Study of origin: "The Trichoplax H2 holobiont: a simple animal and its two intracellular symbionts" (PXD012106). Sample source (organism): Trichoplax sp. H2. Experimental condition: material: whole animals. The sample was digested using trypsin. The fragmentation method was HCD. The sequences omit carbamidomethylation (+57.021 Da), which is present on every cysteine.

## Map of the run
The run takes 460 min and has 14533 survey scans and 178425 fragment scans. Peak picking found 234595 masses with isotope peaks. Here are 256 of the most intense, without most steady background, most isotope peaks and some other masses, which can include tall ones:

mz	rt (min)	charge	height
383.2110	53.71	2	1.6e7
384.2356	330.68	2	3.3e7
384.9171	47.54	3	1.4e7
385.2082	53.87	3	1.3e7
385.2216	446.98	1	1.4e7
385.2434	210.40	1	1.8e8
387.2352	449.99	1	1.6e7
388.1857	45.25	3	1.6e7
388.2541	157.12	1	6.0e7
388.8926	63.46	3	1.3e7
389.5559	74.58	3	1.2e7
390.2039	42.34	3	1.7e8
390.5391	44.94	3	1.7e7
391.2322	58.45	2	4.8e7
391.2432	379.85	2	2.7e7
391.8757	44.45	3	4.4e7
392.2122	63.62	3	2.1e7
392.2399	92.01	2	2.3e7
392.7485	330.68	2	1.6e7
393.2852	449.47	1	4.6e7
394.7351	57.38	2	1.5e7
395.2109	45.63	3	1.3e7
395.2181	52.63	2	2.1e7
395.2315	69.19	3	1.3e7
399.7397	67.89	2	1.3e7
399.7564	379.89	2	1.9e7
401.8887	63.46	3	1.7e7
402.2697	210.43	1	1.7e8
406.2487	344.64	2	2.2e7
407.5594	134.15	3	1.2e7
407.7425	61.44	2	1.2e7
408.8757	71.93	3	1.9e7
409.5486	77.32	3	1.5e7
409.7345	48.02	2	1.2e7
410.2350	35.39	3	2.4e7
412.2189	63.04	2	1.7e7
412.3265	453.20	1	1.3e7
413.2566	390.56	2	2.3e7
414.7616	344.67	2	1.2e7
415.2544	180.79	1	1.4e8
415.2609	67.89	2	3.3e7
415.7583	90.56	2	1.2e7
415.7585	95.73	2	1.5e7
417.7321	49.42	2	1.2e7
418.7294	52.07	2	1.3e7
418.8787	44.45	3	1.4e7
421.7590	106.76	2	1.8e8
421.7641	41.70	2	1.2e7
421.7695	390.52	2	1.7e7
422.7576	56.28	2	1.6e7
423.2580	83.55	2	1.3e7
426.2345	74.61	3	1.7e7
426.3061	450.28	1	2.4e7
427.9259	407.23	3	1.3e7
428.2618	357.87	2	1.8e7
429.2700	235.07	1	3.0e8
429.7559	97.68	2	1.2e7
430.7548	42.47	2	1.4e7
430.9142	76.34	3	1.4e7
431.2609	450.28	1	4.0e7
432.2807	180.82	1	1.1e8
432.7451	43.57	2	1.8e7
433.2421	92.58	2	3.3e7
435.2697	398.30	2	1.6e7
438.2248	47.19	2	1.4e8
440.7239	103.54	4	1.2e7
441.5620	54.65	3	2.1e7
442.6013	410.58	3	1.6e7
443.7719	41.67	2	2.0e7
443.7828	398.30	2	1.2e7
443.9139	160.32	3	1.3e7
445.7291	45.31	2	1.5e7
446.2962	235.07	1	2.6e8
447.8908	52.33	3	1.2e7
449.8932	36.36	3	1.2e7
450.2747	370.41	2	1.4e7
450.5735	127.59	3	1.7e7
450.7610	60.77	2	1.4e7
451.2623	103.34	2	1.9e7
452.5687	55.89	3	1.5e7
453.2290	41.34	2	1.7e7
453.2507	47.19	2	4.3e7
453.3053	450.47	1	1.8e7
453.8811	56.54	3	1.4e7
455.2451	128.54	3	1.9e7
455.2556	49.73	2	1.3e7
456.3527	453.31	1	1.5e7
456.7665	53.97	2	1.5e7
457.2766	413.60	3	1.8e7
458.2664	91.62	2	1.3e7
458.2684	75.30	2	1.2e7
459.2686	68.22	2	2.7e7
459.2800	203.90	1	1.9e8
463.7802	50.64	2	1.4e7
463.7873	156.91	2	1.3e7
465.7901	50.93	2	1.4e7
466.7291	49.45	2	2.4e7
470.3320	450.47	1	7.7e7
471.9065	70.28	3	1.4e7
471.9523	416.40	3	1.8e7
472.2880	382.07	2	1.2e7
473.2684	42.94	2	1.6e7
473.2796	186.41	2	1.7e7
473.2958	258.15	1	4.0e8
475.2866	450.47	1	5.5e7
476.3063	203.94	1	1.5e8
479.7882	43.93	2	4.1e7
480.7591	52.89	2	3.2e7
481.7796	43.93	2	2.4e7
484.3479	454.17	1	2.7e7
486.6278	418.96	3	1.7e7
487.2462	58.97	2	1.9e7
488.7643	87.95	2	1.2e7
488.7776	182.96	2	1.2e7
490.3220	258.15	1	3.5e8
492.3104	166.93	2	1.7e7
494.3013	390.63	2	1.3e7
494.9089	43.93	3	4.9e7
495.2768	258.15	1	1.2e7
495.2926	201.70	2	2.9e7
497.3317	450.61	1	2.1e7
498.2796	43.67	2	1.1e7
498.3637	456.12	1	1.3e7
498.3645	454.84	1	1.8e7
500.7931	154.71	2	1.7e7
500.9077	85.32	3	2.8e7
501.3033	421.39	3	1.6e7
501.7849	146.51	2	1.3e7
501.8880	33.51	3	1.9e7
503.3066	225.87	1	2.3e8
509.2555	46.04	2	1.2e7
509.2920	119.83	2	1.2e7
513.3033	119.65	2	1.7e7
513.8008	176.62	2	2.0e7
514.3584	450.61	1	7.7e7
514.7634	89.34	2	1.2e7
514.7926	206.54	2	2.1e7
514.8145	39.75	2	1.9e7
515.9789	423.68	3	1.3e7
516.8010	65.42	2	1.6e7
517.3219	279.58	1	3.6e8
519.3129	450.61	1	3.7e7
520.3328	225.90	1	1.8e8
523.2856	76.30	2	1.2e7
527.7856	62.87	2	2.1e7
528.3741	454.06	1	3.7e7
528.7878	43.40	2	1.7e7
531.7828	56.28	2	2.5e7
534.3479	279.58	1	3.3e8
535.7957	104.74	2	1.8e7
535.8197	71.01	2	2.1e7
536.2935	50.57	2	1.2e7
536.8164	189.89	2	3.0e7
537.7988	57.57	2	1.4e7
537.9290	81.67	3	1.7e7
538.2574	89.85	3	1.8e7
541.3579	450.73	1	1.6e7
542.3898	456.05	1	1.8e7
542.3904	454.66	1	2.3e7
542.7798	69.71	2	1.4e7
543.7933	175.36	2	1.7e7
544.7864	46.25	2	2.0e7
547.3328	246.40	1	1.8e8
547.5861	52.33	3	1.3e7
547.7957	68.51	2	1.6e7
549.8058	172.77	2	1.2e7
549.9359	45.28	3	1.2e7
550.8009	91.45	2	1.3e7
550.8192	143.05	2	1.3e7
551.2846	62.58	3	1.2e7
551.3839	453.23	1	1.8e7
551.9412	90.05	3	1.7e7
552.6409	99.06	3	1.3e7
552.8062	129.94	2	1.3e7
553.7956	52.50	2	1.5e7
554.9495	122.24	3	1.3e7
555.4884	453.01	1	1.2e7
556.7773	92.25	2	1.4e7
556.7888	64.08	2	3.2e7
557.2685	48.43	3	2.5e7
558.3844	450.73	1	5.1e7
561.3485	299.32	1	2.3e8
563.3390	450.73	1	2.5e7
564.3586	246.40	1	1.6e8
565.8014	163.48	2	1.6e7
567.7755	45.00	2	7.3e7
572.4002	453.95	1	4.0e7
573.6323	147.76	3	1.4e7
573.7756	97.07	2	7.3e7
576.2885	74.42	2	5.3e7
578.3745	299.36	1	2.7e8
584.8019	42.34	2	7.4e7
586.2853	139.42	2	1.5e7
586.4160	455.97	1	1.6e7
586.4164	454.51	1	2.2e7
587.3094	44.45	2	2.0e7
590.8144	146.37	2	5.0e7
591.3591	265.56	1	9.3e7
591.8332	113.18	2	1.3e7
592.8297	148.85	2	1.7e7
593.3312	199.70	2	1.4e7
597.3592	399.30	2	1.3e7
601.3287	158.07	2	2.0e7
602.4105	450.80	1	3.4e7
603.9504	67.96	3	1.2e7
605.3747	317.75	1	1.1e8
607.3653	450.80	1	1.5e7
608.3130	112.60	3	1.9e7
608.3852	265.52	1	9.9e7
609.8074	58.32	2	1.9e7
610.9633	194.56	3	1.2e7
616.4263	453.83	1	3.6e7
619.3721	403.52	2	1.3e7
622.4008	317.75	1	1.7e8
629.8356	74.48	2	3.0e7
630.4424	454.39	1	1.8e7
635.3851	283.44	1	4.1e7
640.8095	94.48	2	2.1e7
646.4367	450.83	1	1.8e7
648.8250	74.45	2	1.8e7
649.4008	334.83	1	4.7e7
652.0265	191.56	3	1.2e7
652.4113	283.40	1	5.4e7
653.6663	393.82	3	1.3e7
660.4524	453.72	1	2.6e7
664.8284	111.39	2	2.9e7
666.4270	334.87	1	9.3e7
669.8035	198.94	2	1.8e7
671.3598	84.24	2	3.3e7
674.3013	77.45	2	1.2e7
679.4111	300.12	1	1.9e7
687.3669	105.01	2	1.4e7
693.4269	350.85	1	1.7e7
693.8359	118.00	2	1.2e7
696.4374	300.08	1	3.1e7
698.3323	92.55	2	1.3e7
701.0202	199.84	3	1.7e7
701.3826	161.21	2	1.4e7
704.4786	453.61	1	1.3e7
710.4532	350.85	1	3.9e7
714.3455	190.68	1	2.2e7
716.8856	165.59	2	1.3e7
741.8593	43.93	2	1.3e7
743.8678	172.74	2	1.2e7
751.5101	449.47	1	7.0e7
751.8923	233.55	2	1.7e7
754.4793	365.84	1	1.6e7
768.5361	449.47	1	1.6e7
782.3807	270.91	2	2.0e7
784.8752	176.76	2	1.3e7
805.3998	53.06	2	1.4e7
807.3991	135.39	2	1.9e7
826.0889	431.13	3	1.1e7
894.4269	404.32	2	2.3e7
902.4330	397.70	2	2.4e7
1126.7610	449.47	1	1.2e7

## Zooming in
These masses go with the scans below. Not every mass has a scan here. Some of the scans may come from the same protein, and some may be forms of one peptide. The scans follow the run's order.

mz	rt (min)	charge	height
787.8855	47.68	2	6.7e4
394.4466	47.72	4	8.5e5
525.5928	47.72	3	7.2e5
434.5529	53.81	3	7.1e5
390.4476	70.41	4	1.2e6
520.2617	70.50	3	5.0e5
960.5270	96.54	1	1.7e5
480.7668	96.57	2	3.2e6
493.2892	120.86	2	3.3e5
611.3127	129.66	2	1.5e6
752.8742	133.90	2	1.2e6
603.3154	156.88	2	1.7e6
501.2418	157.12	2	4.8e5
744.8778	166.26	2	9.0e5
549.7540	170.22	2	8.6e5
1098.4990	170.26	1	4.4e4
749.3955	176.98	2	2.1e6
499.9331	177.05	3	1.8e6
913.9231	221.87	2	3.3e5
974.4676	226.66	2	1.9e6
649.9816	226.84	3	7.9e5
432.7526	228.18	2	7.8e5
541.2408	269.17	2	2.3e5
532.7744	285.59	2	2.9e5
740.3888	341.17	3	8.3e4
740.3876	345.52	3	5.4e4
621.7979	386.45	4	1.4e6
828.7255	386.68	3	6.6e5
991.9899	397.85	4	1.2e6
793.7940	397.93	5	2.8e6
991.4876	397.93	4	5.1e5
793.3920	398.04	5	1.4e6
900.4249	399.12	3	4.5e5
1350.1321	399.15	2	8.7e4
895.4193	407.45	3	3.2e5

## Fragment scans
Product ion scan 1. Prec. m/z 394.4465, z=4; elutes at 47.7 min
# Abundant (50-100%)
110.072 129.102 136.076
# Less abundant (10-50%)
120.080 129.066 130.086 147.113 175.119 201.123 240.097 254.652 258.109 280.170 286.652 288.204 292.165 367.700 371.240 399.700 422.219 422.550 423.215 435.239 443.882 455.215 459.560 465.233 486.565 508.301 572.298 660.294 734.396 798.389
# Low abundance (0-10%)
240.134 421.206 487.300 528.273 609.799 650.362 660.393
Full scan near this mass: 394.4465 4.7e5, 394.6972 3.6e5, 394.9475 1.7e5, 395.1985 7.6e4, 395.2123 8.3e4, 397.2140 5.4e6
Possible identities: {"VEQYKEPEHM(ox)LR": "very high"}
Source protein: HP domain-containing protein (TRIADDRAFT_54421, B3RRZ6, Trichoplax adhaerens)
Explained peaks: H immonium = 110.072, Y immonium = 136.076, y1 = 175.119, a2 = 201.123, y4-64^2 = 254.652, y4^2 = 286.652, y2 = 288.204, y6-64^2 = 367.700, y3-64 = 371.240, y6^2 = 399.700, internal YKE = 421.206, y3 = 435.239, y7-18^2 = 455.215, y4-64 = 508.301, y8^2 = 528.273, y4 = 572.298, y9^2 = 609.799, y6-64 = 734.396, y6 = 798.389

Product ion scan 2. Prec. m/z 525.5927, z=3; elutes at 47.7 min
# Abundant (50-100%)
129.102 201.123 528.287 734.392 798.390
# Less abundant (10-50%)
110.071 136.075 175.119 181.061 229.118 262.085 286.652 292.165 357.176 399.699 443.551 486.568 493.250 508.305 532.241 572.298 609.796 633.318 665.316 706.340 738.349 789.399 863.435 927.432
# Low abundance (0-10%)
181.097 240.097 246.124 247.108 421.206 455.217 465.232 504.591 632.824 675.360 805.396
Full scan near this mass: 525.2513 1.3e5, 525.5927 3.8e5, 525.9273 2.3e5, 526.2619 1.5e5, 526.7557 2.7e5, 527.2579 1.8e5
The same neutral mass as scan 1, at another charge and at about the same time. Shared peaks include scan 1's y1, y4, y4^2, y6, y6^2 and y9^2.
Possible identities: {"VEQYKEPEHM(ox)LR": "very high"}
Source protein: HP domain-containing protein (TRIADDRAFT_54421, B3RRZ6, Trichoplax adhaerens)
Explained peaks: H immonium = 110.071, Y immonium = 136.075, y1 = 175.119, a2 = 201.123, b2 = 229.118, y4^2 = 286.652, internal YK = 292.165, b3 = 357.176, y6^2 = 399.699, internal YKE = 421.206, y7-18^2 = 455.217, y4 = 572.298, y9^2 = 609.796, y10-17^2 = 665.316, y6-64 = 734.392, y11^2 = 738.349, y6 = 798.390, y7-64 = 863.435, y7 = 927.432

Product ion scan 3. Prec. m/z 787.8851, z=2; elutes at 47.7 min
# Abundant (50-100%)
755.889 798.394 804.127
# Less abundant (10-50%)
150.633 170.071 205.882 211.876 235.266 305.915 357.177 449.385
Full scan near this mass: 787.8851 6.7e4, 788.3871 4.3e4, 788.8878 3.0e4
Possible identities: {"VEQYKEPEHM(ox)LR": "low"}
Source protein: HP domain-containing protein (TRIADDRAFT_54421, B3RRZ6, Trichoplax adhaerens), if the peptide is right
Explained peaks: b3 = 357.177, p-64^2 = 755.889, y6 = 798.394

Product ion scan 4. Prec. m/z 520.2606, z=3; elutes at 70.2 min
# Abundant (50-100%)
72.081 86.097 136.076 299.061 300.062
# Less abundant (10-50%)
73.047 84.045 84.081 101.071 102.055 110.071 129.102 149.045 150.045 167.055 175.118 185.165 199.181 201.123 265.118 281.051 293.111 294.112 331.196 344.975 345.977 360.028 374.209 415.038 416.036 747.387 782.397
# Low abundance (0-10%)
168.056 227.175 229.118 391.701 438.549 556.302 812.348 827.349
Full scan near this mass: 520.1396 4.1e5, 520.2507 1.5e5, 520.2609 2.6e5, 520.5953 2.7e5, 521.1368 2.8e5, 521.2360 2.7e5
Relative to scan 2, the neutral mass is about 16.00 Da lighter. Shared peaks include that scan's b2 and y1. Moved by the same mass, divided by the ion's charge: scan 2's y4 to 556.302, y6 to 782.397, y6^2 to 391.701.
Possible identities: {"VEQYKEPEHMLR": "high"}
Source protein: HP domain-containing protein (TRIADDRAFT_54421, B3RRZ6, Trichoplax adhaerens)
Explained peaks: V immonium = 72.081, E-18 immonium = 84.045, K-17 immonium = 84.081, L/I immonium = 86.097, Q immonium = 101.071, E immonium = 102.055, H immonium = 110.071, Y immonium = 136.076, y1 = 175.118, a2 = 201.123, b2 = 229.118, y6^2 = 391.701, y4 = 556.302, y6 = 782.397

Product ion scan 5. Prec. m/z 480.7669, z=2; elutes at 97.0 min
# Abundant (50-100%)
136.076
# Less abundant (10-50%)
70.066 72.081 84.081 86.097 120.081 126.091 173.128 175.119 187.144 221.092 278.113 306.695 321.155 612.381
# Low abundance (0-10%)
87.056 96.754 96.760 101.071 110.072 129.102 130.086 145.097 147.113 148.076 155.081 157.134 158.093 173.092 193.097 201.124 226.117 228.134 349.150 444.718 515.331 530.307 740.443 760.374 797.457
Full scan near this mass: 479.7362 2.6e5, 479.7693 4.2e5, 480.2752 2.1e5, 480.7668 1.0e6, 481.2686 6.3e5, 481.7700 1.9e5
Possible identities: {"YGGAPVQIR": "very high"}
Source protein: HP domain-containing protein (TRIADDRAFT_54421, B3RRZ6, Trichoplax adhaerens)
Explained peaks: P immonium = 70.066, V immonium = 72.081, L/I immonium = 86.097, Q immonium = 101.071, Y immonium = 136.076, y1-17 = 158.093, y1 = 175.119, a2 = 193.097, b2 = 221.092, internal GAP = 226.117, internal VQ = 228.134, b3 = 278.113, y5^2 = 306.695, a4 = 321.155, b4 = 349.150, y4 = 515.331, y5 = 612.381, y7 = 740.443, y8 = 797.457

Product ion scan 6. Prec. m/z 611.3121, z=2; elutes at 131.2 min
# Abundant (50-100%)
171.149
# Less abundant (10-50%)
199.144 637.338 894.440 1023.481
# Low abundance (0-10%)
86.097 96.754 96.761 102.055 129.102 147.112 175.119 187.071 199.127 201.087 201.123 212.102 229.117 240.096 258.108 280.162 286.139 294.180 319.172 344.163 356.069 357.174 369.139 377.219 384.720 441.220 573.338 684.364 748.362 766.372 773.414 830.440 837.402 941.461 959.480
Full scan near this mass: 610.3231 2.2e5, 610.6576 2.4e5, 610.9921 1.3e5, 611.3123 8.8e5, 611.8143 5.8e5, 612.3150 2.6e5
Possible identities: {"VVEGAEPVM(ox)FK": "very high"}
Source protein: HP domain-containing protein (TRIADDRAFT_54421, B3RRZ6, Trichoplax adhaerens)
Explained peaks: E immonium = 102.055, y1-18 = 129.102, y1 = 147.112, a2 = 171.149, internal EG = 187.071, b2 = 199.144, internal AE = 201.087, internal VE-28 = 201.123, internal VE = 229.117, internal EGA-18 = 240.096, internal EGA = 258.108, internal VEG = 286.139, y2 = 294.180, y5^2 = 319.172, internal PVM(ox) = 344.163, internal VEGA = 357.174, y3-64 = 377.219, y3 = 441.220, y5-64 = 573.338, y5 = 637.338, y6-18 = 748.362, y6 = 766.372, y7-64 = 773.414, y8-64 = 830.440, y8 = 894.440, y9-64 = 959.480, y9 = 1023.481

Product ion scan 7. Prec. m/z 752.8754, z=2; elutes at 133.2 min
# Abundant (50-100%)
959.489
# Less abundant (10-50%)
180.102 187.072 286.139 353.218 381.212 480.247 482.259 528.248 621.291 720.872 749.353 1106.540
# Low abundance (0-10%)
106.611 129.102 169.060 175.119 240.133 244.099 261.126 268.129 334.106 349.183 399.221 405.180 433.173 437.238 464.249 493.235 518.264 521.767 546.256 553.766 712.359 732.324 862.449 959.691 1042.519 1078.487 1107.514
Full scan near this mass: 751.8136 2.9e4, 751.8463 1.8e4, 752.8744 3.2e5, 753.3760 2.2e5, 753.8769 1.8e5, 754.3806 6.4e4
Possible identities: {"EGVLM(ox)PLQQGSSSR": "very high"}
Source protein: HP domain-containing protein (TRIADDRAFT_54421, B3RRZ6, Trichoplax adhaerens)
Explained peaks: b2-18 = 169.060, y1 = 175.119, b2 = 187.072, internal LM(ox) = 261.126, b3-18 = 268.129, b3 = 286.139, y3 = 349.183, b4-18 = 381.212, b4 = 399.221, y9^2 = 480.247, b5-64 = 482.259, y5 = 493.235, a5 = 518.264, y10-64^2 = 521.767, b5-18 = 528.248, b5 = 546.256, y10^2 = 553.766, y6 = 621.291, p-64^2 = 720.872, y7-17 = 732.324, y7 = 749.353, y9 = 959.489, y10-64 = 1042.519

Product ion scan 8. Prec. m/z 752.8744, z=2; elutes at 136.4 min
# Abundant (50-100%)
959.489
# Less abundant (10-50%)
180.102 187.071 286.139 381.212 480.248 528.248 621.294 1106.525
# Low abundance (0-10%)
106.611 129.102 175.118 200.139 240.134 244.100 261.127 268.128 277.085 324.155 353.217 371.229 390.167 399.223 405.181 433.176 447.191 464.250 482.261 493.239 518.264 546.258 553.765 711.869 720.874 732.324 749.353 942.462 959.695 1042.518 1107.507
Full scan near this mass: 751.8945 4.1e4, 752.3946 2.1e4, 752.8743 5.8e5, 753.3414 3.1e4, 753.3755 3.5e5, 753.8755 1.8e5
The same precursor as scan 7, but 3 min later. The peaks in common include scan 7's b5, y1, y5, y6, y7, y9, y9^2 and y10^2.
Possible identities: {"EGVLM(ox)PLQQGSSSR": "very high"}
Source protein: HP domain-containing protein (TRIADDRAFT_54421, B3RRZ6, Trichoplax adhaerens)
Explained peaks: y1 = 175.118, b2 = 187.071, internal LM(ox) = 261.127, b3-18 = 268.128, b3 = 286.139, a4 = 371.229, b4-18 = 381.212, b4 = 399.223, y9^2 = 480.248, b5-64 = 482.261, y5 = 493.239, a5 = 518.264, b5-18 = 528.248, b5 = 546.258, y10^2 = 553.765, y6 = 621.294, p-64^2 = 720.874, y7-17 = 732.324, y7 = 749.353, y9-17 = 942.462, y9 = 959.489, y10 = 1106.525

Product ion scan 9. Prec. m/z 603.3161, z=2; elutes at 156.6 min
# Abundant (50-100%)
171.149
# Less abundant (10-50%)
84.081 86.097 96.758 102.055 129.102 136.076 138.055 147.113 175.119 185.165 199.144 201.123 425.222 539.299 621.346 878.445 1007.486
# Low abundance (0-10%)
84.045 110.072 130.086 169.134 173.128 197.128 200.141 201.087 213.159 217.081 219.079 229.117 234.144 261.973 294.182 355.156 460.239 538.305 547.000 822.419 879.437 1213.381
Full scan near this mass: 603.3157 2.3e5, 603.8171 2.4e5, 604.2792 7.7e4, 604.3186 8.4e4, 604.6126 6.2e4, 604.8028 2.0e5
Relative to scan 6, the neutral mass is about 15.99 Da lighter. Shared peaks include that scan's b2, y1 and y2. Moved by the same mass: that scan's y3 to 425.222, y5 to 621.346, y8 to 878.445, y9 to 1007.486.
Possible identities: {"VVEGAEPVMFK": "very high"}
Source protein: HP domain-containing protein (TRIADDRAFT_54421, B3RRZ6, Trichoplax adhaerens)
Explained peaks: E-18 immonium = 84.045, K-17 immonium = 84.081, E immonium = 102.055, y1-18 = 129.102, y1-17 = 130.086, y1 = 147.113, internal PV-28 = 169.134, a2 = 171.149, internal PV = 197.128, b2 = 199.144, internal AE = 201.087, internal VE-28 = 201.123, internal VE = 229.117, y2 = 294.182, y3 = 425.222, y5 = 621.346, y8 = 878.445, y9 = 1007.486

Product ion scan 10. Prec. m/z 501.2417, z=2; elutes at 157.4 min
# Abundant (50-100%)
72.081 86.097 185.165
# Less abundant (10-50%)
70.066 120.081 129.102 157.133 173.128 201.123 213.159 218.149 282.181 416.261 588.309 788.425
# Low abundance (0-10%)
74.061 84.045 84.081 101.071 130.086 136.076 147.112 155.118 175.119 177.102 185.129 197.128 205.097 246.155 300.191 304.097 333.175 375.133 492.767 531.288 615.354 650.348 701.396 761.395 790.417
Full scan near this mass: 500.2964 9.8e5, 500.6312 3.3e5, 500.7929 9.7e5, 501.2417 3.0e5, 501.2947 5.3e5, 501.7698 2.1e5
Possible identities: {"FGM(ox)GFLDAK": "very high"}
Source protein: HP domain-containing protein (TRIADDRAFT_54421, B3RRZ6, Trichoplax adhaerens)
Explained peaks: K-17 immonium = 84.081, L/I immonium = 86.097, F immonium = 120.081, y1-18 = 129.102, y1-17 = 130.086, y1 = 147.112, a2 = 177.102, y2-17 = 201.123, b2 = 205.097, y2 = 218.149, y3 = 333.175, y6 = 650.348
Probable second peptide in the scan: VLSIGDGIAR, charge 2, m/z 500.79; its peaks: y1 = 175.119, b2 = 213.159, y2 = 246.155, b3 = 300.191, y4 = 416.261, y5 = 531.288, y6 = 588.309, y7 = 701.396, y8 = 788.425

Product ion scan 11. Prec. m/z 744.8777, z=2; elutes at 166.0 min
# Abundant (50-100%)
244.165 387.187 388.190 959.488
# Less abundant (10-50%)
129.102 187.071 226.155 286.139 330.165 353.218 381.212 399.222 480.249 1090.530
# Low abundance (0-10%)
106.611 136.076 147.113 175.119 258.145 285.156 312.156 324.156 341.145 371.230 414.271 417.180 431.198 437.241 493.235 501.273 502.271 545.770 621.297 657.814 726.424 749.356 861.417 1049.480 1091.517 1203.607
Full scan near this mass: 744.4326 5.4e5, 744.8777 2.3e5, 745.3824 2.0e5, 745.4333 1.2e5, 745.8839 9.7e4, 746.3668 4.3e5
Compared with scan 8, this peptide measures about 15.99 Da lighter. Recurring here: that scan's b3, b4, y1, y5, y6, y7, y9 and y9^2. Shifted by that mass, divided by the ion's charge: scan 8's y10 to 1090.530, y10^2 to 545.770.
Possible identities: {"EGVLMPLQQGSSSR": "very high"}
Source protein: HP domain-containing protein (TRIADDRAFT_54421, B3RRZ6, Trichoplax adhaerens)
Explained peaks: y1 = 175.119, b2 = 187.071, a3 = 258.145, b3 = 286.139, a4 = 371.230, b4-18 = 381.212, b4 = 399.222, y9^2 = 480.249, y5 = 493.235, y10^2 = 545.770, y6 = 621.297, y7 = 749.356, y9 = 959.488, y10 = 1090.530, y11 = 1203.607

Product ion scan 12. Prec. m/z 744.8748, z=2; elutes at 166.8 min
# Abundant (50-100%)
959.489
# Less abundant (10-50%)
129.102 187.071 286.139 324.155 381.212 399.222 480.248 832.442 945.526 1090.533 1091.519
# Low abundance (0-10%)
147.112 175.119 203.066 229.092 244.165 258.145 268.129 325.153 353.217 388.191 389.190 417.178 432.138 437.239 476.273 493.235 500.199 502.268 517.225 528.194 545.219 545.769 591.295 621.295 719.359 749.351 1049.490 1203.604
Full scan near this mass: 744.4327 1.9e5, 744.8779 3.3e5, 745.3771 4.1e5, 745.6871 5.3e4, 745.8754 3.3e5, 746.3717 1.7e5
The same precursor as scan 11. Recurring here: scan 11's y5, y6, y7, y9, y9^2, y10, y10^2 and y11.
Possible identities: {"EGVLMPLQQGSSSR": "very high"}
Source protein: HP domain-containing protein (TRIADDRAFT_54421, B3RRZ6, Trichoplax adhaerens)
Explained peaks: y1 = 175.119, b2 = 187.071, a3 = 258.145, b3-18 = 268.129, b3 = 286.139, b4-18 = 381.212, b4 = 399.222, y9^2 = 480.248, y5 = 493.235, y10^2 = 545.769, y6 = 621.295, y7 = 749.351, y9 = 959.489, y10 = 1090.533, y11 = 1203.604

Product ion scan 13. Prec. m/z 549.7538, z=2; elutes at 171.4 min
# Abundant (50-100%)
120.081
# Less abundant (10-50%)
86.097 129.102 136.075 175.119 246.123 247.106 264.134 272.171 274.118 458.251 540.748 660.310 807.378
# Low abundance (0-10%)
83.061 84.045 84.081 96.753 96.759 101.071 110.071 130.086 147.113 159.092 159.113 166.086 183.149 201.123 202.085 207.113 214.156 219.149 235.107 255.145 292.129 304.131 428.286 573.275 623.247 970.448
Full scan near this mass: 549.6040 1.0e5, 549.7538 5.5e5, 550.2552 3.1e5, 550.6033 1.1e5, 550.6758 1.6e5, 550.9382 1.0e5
Possible identities: {"QYFSDWPR": "very high"}
Source protein: HP domain-containing protein (TRIADDRAFT_54421, B3RRZ6, Trichoplax adhaerens)
Explained peaks: Q-17 immonium = 84.045, a1 = 101.071, F immonium = 120.081, Y immonium = 136.075, W immonium = 159.092, y1 = 175.119, internal FS-28 = 207.113, internal FS = 235.107, y2-17 = 255.145, a2 = 264.134, y2 = 272.171, b2-18 = 274.118, b2 = 292.129, y3 = 458.251, p-18^2 = 540.748, y4 = 573.275, b5-18 = 623.247, y5 = 660.310, y6 = 807.378, y7 = 970.448

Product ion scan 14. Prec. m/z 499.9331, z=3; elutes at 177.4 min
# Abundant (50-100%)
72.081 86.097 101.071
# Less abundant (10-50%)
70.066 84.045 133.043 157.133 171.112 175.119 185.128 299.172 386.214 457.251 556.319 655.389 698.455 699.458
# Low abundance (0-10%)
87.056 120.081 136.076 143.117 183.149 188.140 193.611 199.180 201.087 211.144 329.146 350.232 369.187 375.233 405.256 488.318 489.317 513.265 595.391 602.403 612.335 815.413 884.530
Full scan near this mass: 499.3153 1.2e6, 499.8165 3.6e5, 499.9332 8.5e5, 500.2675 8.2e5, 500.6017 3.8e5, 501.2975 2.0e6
Possible identities: {"AIAEQVACVVAPNR": "very high"}
Source protein: HP domain-containing protein (TRIADDRAFT_54421, B3RRZ6, Trichoplax adhaerens)
Explained peaks: P immonium = 70.066, V immonium = 72.081, E-18 immonium = 84.045, L/I immonium = 86.097, N immonium = 87.056, Q immonium = 101.071, C(cam) immonium = 133.043, a2 = 157.133, y1 = 175.119, b2 = 185.128, y3^2 = 193.611, internal AE = 201.087, internal AEQ = 329.146, y3-17 = 369.187, y3 = 386.214, y4 = 457.251, b5 = 513.265, y5 = 556.319, b6 = 612.335, y6 = 655.389, y7 = 815.413
Probable second peptide in the scan: IGQPLISIR, charge 2, m/z 498.81; its peaks: b2 = 171.112, b3 = 299.172, y3 = 375.233, y4 = 488.318, y6 = 698.455

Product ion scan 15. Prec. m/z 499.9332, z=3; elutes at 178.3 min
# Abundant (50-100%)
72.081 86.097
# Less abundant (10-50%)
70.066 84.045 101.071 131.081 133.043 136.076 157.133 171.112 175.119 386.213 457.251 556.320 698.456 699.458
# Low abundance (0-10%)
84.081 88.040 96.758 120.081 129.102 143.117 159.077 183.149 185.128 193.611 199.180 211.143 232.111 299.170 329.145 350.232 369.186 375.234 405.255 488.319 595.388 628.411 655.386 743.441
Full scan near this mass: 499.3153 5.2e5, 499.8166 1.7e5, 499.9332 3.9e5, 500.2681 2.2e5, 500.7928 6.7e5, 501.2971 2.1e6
Same precursor as scan 14. Shared peaks include scan 14's b2, y1, y3, y3^2, y4, y5 and y6.
Possible identities: {"AIAEQVACVVAPNR": "high"}
Source protein: HP domain-containing protein (TRIADDRAFT_54421, B3RRZ6, Trichoplax adhaerens)
Explained peaks: P immonium = 70.066, V immonium = 72.081, E-18 immonium = 84.045, L/I immonium = 86.097, Q immonium = 101.071, C(cam) immonium = 133.043, a2 = 157.133, y1 = 175.119, b2 = 185.128, y3^2 = 193.611, internal AEQ = 329.145, y3-17 = 369.186, y3 = 386.213, y4 = 457.251, y5 = 556.320, y6 = 655.386
Probable second peptide in the scan: IGQPLISIR, charge 2, m/z 498.81; its peaks: b2 = 171.112, b3 = 299.170, y3 = 375.234, y4 = 488.319, y6 = 698.456

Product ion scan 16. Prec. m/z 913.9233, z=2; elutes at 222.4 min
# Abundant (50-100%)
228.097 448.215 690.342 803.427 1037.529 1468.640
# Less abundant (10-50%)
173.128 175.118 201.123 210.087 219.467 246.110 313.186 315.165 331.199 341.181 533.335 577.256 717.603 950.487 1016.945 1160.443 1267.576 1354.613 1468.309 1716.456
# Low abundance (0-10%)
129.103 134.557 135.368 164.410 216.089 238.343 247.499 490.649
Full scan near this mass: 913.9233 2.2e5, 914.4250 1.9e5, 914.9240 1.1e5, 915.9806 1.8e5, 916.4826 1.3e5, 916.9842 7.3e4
Possible identities: {"ASSLNSN(deam)DSFILESADR": "high"}
Source protein: HP domain-containing protein (TRIADDRAFT_54421, B3RRZ6, Trichoplax adhaerens)
Explained peaks: internal SL-28 = 173.128, y1 = 175.118, internal SL = 201.123, b3-18 = 228.097, b3 = 246.110, internal SLN = 315.165, b4-18 = 341.181, y4 = 448.215, y5 = 577.256, y6 = 690.342, y7 = 803.427, y8 = 950.487, y9 = 1037.529, y11 = 1267.576, y12 = 1354.613, y13 = 1468.640

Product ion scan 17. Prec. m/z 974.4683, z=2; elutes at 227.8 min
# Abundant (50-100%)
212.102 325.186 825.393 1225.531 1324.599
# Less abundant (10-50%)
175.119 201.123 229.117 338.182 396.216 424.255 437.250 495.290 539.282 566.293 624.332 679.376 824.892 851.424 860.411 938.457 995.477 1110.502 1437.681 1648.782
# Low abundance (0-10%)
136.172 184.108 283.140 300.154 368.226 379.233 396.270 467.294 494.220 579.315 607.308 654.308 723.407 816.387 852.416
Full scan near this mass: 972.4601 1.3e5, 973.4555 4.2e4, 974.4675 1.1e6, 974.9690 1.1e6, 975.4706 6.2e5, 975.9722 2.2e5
Possible identities: {"VEAPNLVDDGSGDIEVYR": "very high"}
Source protein: HP domain-containing protein (TRIADDRAFT_54421, B3RRZ6, Trichoplax adhaerens)
Explained peaks: y1 = 175.119, internal PN-28 = 184.108, a2 = 201.123, internal PN = 212.102, b2 = 229.117, internal APN = 283.140, b3 = 300.154, internal PNL = 325.186, y2 = 338.182, internal PNLV = 424.255, y3 = 437.250, b5-17 = 494.220, internal PNLVD = 539.282, y4 = 566.293, b6-17 = 607.308, b6 = 624.332, internal PNLVDD = 654.308, y5 = 679.376, b7 = 723.407, y15-17^2 = 816.387, y15^2 = 824.892, y15^2 isotope = 825.393, y7 = 851.424, y16^2 = 860.411, y8 = 938.457, y9 = 995.477, y10 = 1110.502, y11 = 1225.531, y12 = 1324.599, y13 = 1437.681, y15 = 1648.782

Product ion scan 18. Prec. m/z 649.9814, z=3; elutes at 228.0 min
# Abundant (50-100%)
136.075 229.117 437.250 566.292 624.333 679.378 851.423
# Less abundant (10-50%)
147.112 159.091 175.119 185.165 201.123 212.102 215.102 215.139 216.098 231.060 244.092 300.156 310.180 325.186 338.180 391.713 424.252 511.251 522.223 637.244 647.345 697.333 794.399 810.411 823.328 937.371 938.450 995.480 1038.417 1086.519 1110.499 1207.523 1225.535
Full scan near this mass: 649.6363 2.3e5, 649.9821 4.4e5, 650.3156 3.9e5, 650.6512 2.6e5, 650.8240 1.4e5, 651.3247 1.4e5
The same neutral mass as scan 17, in a different charge state and at about the same time. Shared peaks include scan 17's y3, y4, y5, y7, y8, y9, y10 and y11.
Possible identities: {"VEAPNLVDDGSGDIEVYR": "very high"}
Source protein: HP domain-containing protein (TRIADDRAFT_54421, B3RRZ6, Trichoplax adhaerens)
Explained peaks: Y immonium = 136.075, y1 = 175.119, a2 = 201.123, internal PN = 212.102, internal VD = 215.102, b2 = 229.117, internal DD = 231.060, b3 = 300.156, internal PNL = 325.186, y2 = 338.180, internal PNLV = 424.252, y3 = 437.250, b5 = 511.251, y4 = 566.292, b6 = 624.333, y5 = 679.378, y6 = 794.399, y7 = 851.423, y8 = 938.450, y9 = 995.480, y10 = 1110.499, y11-18 = 1207.523, y11 = 1225.535

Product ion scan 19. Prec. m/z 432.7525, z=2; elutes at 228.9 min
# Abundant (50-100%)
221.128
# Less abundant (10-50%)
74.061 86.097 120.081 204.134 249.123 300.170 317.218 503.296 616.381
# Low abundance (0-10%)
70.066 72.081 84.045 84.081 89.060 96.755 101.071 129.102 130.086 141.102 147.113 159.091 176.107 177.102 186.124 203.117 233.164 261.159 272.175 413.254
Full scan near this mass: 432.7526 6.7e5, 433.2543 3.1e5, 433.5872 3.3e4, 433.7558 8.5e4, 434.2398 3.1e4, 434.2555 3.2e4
Possible identities: {"TFLWLGK": "high"}
Source protein: HP domain-containing protein (TRIADDRAFT_54421, B3RRZ6, Trichoplax adhaerens)
Explained peaks: a1 = 74.061, K-17 immonium = 84.081, L/I immonium = 86.097, F immonium = 120.081, y1-18 = 129.102, y1-17 = 130.086, y1 = 147.113, W immonium = 159.091, y2-18 = 186.124, y2 = 204.134, a2 = 221.128, internal FL-28 = 233.164, b2 = 249.123, internal FL = 261.159, internal LW-28 = 272.175, internal LW = 300.170, y3 = 317.218, internal LWL = 413.254, y4 = 503.296, y5 = 616.381

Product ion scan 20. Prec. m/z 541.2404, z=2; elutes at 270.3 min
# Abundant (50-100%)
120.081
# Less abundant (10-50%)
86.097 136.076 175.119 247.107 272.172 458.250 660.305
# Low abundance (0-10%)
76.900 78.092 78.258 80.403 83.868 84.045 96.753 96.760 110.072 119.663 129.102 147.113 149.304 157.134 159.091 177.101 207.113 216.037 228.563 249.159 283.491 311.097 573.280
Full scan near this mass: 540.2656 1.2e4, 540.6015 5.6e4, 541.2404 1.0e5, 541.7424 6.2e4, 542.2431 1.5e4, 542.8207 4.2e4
Compared with scan 13, this peptide measures about 17.03 Da lighter. The peaks in common include scan 13's y1, y2, y3, y4 and y5.
Possible identities: {"(pyro)-QYFSDWPR": "very high"}
Source protein: HP domain-containing protein (TRIADDRAFT_54421, B3RRZ6, Trichoplax adhaerens)
Explained peaks: a1 = 84.045, F immonium = 120.081, Y immonium = 136.076, W immonium = 159.091, y1 = 175.119, a2 = 247.107, y2 = 272.172, y3 = 458.250, y4 = 573.280, y5 = 660.305

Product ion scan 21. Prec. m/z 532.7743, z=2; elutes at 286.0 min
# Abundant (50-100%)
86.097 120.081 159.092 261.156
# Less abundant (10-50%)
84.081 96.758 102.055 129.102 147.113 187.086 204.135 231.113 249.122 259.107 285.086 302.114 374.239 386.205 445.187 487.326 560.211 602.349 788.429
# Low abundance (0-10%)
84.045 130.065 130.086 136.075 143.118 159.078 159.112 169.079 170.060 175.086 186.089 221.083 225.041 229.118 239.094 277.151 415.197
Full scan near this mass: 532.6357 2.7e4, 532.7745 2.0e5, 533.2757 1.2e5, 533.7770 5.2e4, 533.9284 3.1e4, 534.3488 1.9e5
Possible identities: {"EFWDILGGK": "very high"}
Source protein: HP domain-containing protein (TRIADDRAFT_54421, B3RRZ6, Trichoplax adhaerens)
Explained peaks: E-18 immonium = 84.045, K-17 immonium = 84.081, L/I immonium = 86.097, a1 = 102.055, F immonium = 120.081, y1-18 = 129.102, y1-17 = 130.086, y1 = 147.113, W immonium = 159.092, y2 = 204.135, internal DI = 229.118, a2 = 249.122, b2-18 = 259.107, y3 = 261.156, internal WD = 302.114, y4 = 374.239, y7-17^2 = 386.205, internal WDI = 415.197, b3-18 = 445.187, y5 = 487.326, b4-18 = 560.211, y6 = 602.349, y7 = 788.429

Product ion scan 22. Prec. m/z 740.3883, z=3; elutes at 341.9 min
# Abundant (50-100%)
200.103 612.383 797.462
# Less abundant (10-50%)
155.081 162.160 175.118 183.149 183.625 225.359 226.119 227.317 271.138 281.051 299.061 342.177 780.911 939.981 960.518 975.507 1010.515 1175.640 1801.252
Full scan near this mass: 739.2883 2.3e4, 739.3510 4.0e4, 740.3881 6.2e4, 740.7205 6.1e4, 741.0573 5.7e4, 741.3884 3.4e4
Against scan 5, the neutral mass is about 1258.62 Da heavier. Shared peaks include that scan's y1, y5 and y8.
Possible identities: {"GAAAAFAVELDDKYGGAPVQIR": "high"}
Source protein: HP domain-containing protein (TRIADDRAFT_54421, B3RRZ6, Trichoplax adhaerens)
Explained peaks: y1 = 175.118, b3 = 200.103, internal GAP = 226.119, b4 = 271.138, b5 = 342.177, y5 = 612.383, y14^2 = 780.911, y8 = 797.462, y9 = 960.518, y19^2 = 1010.515

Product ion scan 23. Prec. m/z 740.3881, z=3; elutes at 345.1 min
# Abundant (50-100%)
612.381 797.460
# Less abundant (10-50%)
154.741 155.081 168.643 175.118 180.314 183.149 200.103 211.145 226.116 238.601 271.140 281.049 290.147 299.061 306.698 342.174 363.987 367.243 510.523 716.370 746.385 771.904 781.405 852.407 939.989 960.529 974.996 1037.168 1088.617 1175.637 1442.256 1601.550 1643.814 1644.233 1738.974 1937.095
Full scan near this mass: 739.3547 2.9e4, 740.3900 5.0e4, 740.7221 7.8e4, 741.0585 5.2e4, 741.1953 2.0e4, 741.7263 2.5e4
The same precursor as scan 22, but 3 min later. The peaks in common include that scan's b3, b4, b5, y1, y5, y8 and y9.
Possible identities: {"GAAAAFAVELDDKYGGAPVQIR": "high"}
Source protein: HP domain-containing protein (TRIADDRAFT_54421, B3RRZ6, Trichoplax adhaerens)
Explained peaks: y1 = 175.118, b3 = 200.103, internal GAP = 226.116, b4 = 271.140, internal AAF = 290.147, y5^2 = 306.698, b5 = 342.174, y5 = 612.381, y13^2 = 716.370, y14-18^2 = 771.904, y8 = 797.460, y9 = 960.529, y18^2 = 974.996, y10 = 1088.617

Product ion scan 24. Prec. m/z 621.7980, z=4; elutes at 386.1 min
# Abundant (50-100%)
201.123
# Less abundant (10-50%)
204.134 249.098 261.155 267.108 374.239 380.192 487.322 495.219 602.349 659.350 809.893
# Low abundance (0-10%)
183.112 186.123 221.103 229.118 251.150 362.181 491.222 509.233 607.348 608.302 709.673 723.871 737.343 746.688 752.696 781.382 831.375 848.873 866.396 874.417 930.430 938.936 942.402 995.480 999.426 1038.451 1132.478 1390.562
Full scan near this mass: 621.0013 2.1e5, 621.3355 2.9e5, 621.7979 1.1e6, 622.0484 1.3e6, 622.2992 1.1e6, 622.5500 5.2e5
Relative to scan 21, this peptide measures about 1419.63 Da heavier. Recurring here: that scan's y2, y3, y4, y5 and y6.
Possible identities: {"DIEHIEEGDEPREFWDILGGK": "very high"}
Source protein: HP domain-containing protein (TRIADDRAFT_54421, B3RRZ6, Trichoplax adhaerens)
Explained peaks: y2-18 = 186.123, a2 = 201.123, y2 = 204.134, b2 = 229.118, internal EH-18 = 249.098, internal HI = 251.150, y3 = 261.155, internal EH = 267.108, internal IEH-18 = 362.181, y4 = 374.239, internal IEH = 380.192, y5 = 487.322, b4 = 495.219, internal EHIE = 509.233, y6 = 602.349, b5 = 608.302, y11^2 = 659.350, y18^3 = 709.673, y12^2 = 723.871, b6 = 737.343, y13^2 = 781.382, y14^2 = 809.893, internal PREFWD = 831.375, b14^2 = 848.873, y15^2 = 874.417, y16-17^2 = 930.430, y16^2 = 938.936, y17^2 = 995.480, b16^2 = 999.426

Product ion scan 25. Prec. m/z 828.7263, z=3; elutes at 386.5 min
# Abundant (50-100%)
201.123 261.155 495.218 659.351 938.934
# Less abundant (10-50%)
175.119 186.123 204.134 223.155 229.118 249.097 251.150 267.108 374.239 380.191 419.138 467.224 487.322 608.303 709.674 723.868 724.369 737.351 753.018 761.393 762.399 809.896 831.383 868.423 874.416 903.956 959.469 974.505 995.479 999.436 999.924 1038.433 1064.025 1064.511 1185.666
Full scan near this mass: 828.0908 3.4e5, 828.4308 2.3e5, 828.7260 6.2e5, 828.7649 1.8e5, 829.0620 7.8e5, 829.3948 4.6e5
The same neutral mass as scan 24, in a different charge state and at about the same time. Shared peaks include that scan's y5, y11^2, y12^2, y14^2, y15^2, y16^2, y17^2 and y18^3.
Possible identities: {"DIEHIEEGDEPREFWDILGGK": "very high"}
Source protein: HP domain-containing protein (TRIADDRAFT_54421, B3RRZ6, Trichoplax adhaerens)
Explained peaks: y2-18 = 186.123, a2 = 201.123, y2 = 204.134, internal HI-28 = 223.155, b2 = 229.118, internal EH-18 = 249.097, internal HI = 251.150, y3 = 261.155, internal EH = 267.108, y4 = 374.239, internal IEH = 380.191, a4 = 467.224, y5 = 487.322, b4 = 495.218, b5 = 608.303, y11^2 = 659.351, y18^3 = 709.674, y12^2 = 723.868, y12^2 isotope = 724.369, b6 = 737.351, y14^2 = 809.896, y15^2 = 874.416, y16^2 = 938.934, y17^2 = 995.479, b16^2 = 999.436, b9 = 1038.433

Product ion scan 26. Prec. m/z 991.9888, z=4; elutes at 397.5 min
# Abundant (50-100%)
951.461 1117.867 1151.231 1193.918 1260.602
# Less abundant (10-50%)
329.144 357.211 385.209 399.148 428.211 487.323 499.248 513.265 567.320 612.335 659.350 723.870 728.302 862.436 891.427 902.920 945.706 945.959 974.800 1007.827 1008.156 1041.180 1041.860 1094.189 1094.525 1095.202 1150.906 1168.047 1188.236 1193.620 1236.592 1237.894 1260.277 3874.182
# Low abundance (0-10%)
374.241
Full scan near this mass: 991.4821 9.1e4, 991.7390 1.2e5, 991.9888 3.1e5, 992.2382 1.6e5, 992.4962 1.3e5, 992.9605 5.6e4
Possible identities: {"AIAEQVACVVAPNRDIEHIEEGDEPREFWDILGGK isolated at M+2": "moderate", "AIAEQVACVVAPN(deam)RDIEHIEEGDEPREFWDILGGK isolated at M+1": "very low"}
Source protein: HP domain-containing protein (TRIADDRAFT_54421, B3RRZ6, Trichoplax adhaerens)
Explained peaks for the leading candidate: internal AEQ = 329.144, y4-17 = 357.211, y4 = 374.241, b4 = 385.209, internal GDEP = 399.148, internal AEQV = 428.211, y5 = 487.323, b5 = 513.265, b6 = 612.335, y11^2 = 659.350, y12^2 = 723.870, y25^3 = 974.800, y26^3 = 1007.827, y26^3 isotope = 1008.156, y28^3 = 1094.189, y28^3 isotope = 1094.525, y29^3 = 1117.867, y30^3 = 1150.906, y30^3 isotope = 1151.231, y32^3 = 1236.592, y33^3 = 1260.277, y33^3 isotope = 1260.602

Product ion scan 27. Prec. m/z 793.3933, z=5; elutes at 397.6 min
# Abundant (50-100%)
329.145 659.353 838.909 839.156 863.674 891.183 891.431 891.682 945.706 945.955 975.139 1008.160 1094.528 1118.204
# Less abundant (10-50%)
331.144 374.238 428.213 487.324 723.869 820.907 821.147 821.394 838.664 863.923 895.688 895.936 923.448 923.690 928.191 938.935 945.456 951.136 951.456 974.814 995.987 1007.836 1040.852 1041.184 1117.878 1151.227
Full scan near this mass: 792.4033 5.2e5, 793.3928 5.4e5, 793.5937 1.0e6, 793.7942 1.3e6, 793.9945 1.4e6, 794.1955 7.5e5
Relative to scan 24, this peptide measures about 1478.77 Da heavier. Recurring here: that scan's y4, y5, y11^2, y12^2 and y16^2.
Possible identities: {"AIAEQVACVVAPNRDIEHIEEGDEPREFWDILGGK": "high"}
Source protein: HP domain-containing protein (TRIADDRAFT_54421, B3RRZ6, Trichoplax adhaerens)
Explained peaks: y4 = 374.238, y5 = 487.324, y11^2 = 659.353, y12^2 = 723.869, y16^2 = 938.935, y24^3 = 951.136, y25^3 = 974.814, y26^3 = 1007.836, y27^3 = 1040.852, y27^3 isotope = 1041.184, y29^3 = 1117.878, y29^3 isotope = 1118.204

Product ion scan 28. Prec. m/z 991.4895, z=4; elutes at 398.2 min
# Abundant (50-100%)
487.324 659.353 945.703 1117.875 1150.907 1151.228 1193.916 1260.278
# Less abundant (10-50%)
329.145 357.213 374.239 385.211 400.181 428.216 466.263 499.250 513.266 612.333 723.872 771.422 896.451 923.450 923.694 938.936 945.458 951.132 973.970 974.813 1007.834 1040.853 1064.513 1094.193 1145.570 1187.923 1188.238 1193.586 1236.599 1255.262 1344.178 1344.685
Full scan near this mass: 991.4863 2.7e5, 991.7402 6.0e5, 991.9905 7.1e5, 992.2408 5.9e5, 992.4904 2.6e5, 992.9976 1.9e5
The same neutral mass as scan 27, at another charge. Recurring here: that scan's y11^2, y12^2, y16^2, y24^3, y25^3, y26^3, y27^3 and y29^3.
Possible identities: {"AIAEQVACVVAPNRDIEHIEEGDEPREFWDILGGK": "high"}
Source protein: HP domain-containing protein (TRIADDRAFT_54421, B3RRZ6, Trichoplax adhaerens)
Explained peaks: internal AEQ = 329.145, y4-17 = 357.213, y4 = 374.239, b4 = 385.211, internal AEQV = 428.216, y5 = 487.324, b5 = 513.266, b6 = 612.333, y11^2 = 659.353, y12^2 = 723.872, y16^2 = 938.936, y33^4 = 945.458, y33^4 isotope = 945.703, y24^3 = 951.132, y25^3 = 974.813, y26^3 = 1007.834, y27^3 = 1040.853, y28^3 = 1094.193, y29^3 = 1117.875, y30^3 = 1150.907, y31^3 = 1193.586, y31^3 isotope = 1193.916, y32^3 = 1236.599, y33^3 = 1260.278

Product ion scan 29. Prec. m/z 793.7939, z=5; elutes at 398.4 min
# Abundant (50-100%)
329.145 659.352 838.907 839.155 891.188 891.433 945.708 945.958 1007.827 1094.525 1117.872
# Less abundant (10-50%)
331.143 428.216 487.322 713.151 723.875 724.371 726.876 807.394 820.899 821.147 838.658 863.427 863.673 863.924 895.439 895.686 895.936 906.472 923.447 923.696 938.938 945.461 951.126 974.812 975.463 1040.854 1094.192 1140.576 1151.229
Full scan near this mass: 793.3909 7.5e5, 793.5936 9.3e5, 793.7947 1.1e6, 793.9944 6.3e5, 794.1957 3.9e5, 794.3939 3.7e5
Possible identities: {"AIAEQVACVVAPNRDIEHIEEGDEPREFWDILGGK isolated at M+2": "high"}
Source protein: HP domain-containing protein (TRIADDRAFT_54421, B3RRZ6, Trichoplax adhaerens)
Explained peaks: internal AEQ = 329.145, internal VAC = 331.143, internal AEQV = 428.216, y5 = 487.322, y11^2 = 659.352, y12^2 = 723.875, y12^2 isotope = 724.371, y16^2 = 938.938, y24^3 = 951.126, y25^3 = 974.812, y26^3 = 1007.827, y27^3 = 1040.854, y28^3 = 1094.192, y28^3 isotope = 1094.525, y29^3 = 1117.872

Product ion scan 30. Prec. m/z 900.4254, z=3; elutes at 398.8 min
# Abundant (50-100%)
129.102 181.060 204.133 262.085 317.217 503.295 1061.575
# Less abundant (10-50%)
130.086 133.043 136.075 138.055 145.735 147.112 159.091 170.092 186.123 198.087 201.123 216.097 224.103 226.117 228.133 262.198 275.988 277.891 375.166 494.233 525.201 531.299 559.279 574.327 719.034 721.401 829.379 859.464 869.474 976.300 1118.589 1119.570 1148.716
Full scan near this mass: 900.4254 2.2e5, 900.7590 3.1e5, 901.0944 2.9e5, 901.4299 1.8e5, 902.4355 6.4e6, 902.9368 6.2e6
Possible identities: {"NM(ox)LNNDDCFILNTGPSGVFAWIGK": "high"}
Source protein: HP domain-containing protein (TRIADDRAFT_54421, B3RRZ6, Trichoplax adhaerens)
Explained peaks: y1-18 = 129.102, y1-17 = 130.086, C(cam) immonium = 133.043, y1 = 147.112, W immonium = 159.091, y2-18 = 186.123, b2-64 = 198.087, y2 = 204.133, internal NT = 216.097, internal LN = 228.133, b2 = 262.085, y3 = 317.217, b3 = 375.166, y4 = 503.295, y5 = 574.327, y6 = 721.401, b8-17 = 976.300, y10 = 1061.575, y11 = 1118.589

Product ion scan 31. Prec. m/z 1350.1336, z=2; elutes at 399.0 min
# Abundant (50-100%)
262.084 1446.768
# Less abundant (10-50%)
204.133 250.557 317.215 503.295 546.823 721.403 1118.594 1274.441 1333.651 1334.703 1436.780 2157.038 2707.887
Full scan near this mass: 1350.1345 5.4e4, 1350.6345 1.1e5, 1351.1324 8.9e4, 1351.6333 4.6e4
Same neutral mass as scan 30, in a different charge state and at about the same time. The peaks in common include scan 30's b2, y2, y3, y4, y6 and y11.
Possible identities: {"NM(ox)LNNDDCFILNTGPSGVFAWIGK": "high"}
Source protein: HP domain-containing protein (TRIADDRAFT_54421, B3RRZ6, Trichoplax adhaerens)
Explained peaks: y2 = 204.133, b2 = 262.084, y3 = 317.215, y4 = 503.295, y6 = 721.403, y11 = 1118.594, y14 = 1446.768

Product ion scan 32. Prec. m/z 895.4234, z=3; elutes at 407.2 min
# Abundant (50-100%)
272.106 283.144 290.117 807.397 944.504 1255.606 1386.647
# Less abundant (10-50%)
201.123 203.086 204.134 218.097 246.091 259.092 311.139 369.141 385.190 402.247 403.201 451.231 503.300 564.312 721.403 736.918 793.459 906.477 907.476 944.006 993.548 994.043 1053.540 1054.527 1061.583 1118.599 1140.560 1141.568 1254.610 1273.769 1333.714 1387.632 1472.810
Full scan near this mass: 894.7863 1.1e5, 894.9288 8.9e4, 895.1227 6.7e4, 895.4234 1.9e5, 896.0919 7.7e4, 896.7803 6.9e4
Possible identities: {"NMLNNDDCFILNTGPSGVFAWIGK isolated at M+1": "very low", "NMLN(deam)NDDCFILNTGPSGVFAWIGK": "very low", "NMLNN(deam)DDCFILNTGPSGVFAWIGK": "very low", "NMLNNDDCFILN(deam)TGPSGVFAWIGK": "very low"}
Source protein: HP domain-containing protein (TRIADDRAFT_54421, B3RRZ6, Trichoplax adhaerens)
Explained peaks for the leading candidate: y2 = 204.134, a2 = 218.097, b2 = 246.091, y4 = 503.300, y6 = 721.403, y10 = 1061.583, y11 = 1118.599, y13 = 1333.714

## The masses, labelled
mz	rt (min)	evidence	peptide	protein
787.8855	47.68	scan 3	VEQYKEPEHM(ox)LR (uncertain)	HP domain-containing protein (B3RRZ6), if the peptide is right
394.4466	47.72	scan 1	VEQYKEPEHM(ox)LR	HP domain-containing protein (B3RRZ6)
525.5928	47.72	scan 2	VEQYKEPEHM(ox)LR	HP domain-containing protein (B3RRZ6)
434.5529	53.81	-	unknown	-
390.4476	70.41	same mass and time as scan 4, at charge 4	VEQYKEPEHMLR	HP domain-containing protein (B3RRZ6)
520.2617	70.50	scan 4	VEQYKEPEHMLR	HP domain-containing protein (B3RRZ6)
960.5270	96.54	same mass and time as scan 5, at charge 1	YGGAPVQIR	HP domain-containing protein (B3RRZ6)
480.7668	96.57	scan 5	YGGAPVQIR	HP domain-containing protein (B3RRZ6)
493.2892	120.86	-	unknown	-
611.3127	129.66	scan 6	VVEGAEPVM(ox)FK	HP domain-containing protein (B3RRZ6)
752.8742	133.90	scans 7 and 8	EGVLM(ox)PLQQGSSSR	HP domain-containing protein (B3RRZ6)
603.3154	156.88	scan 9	VVEGAEPVMFK	HP domain-containing protein (B3RRZ6)
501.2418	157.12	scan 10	FGM(ox)GFLDAK	HP domain-containing protein (B3RRZ6)
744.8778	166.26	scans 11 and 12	EGVLMPLQQGSSSR	HP domain-containing protein (B3RRZ6)
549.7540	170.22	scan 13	QYFSDWPR	HP domain-containing protein (B3RRZ6)
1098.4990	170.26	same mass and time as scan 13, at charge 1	QYFSDWPR	HP domain-containing protein (B3RRZ6)
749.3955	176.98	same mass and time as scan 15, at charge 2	AIAEQVACVVAPNR	HP domain-containing protein (B3RRZ6)
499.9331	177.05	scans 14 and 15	AIAEQVACVVAPNR	HP domain-containing protein (B3RRZ6)
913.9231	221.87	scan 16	ASSLNSN(deam)DSFILESADR	HP domain-containing protein (B3RRZ6)
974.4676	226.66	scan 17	VEAPNLVDDGSGDIEVYR	HP domain-containing protein (B3RRZ6)
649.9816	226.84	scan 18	VEAPNLVDDGSGDIEVYR	HP domain-containing protein (B3RRZ6)
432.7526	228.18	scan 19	TFLWLGK	HP domain-containing protein (B3RRZ6)
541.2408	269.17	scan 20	(pyro)-QYFSDWPR	HP domain-containing protein (B3RRZ6)
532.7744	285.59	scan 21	EFWDILGGK	HP domain-containing protein (B3RRZ6)
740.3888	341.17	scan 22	GAAAAFAVELDDKYGGAPVQIR	HP domain-containing protein (B3RRZ6)
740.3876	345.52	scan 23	GAAAAFAVELDDKYGGAPVQIR	HP domain-containing protein (B3RRZ6)
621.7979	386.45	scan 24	DIEHIEEGDEPREFWDILGGK	HP domain-containing protein (B3RRZ6)
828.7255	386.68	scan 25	DIEHIEEGDEPREFWDILGGK	HP domain-containing protein (B3RRZ6)
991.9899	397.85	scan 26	AIAEQVACVVAPNRDIEHIEEGDEPREFWDILGGK isolated at M+2 (uncertain)	HP domain-containing protein (B3RRZ6)
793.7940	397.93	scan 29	AIAEQVACVVAPNRDIEHIEEGDEPREFWDILGGK isolated at M+2	HP domain-containing protein (B3RRZ6)
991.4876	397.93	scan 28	AIAEQVACVVAPNRDIEHIEEGDEPREFWDILGGK	HP domain-containing protein (B3RRZ6)
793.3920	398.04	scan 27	AIAEQVACVVAPNRDIEHIEEGDEPREFWDILGGK	HP domain-containing protein (B3RRZ6)
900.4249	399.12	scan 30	NM(ox)LNNDDCFILNTGPSGVFAWIGK	HP domain-containing protein (B3RRZ6)
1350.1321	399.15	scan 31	NM(ox)LNNDDCFILNTGPSGVFAWIGK	HP domain-containing protein (B3RRZ6)
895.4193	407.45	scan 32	NMLNNDDCFILNTGPSGVFAWIGK isolated at M+1 (uncertain)	HP domain-containing protein (B3RRZ6)

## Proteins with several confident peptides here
- Scans 1, 2, 4, 5, 6, 7, 8, 9, 10, 11, 12, 13, 14, 15, 16, 17, 18, 19, 20, 21, 22, 23, 24, 25, 26, 27, 28, 29, 30, 31 and 32: 15 peptides of HP domain-containing protein (TRIADDRAFT_54421, B3RRZ6, Trichoplax adhaerens). These scans cover residues 297-320, 333-341, 352-384, 404-421, 474-507, 559-582 and 590-624 of its 834 residues. Scan 3 may belong here too.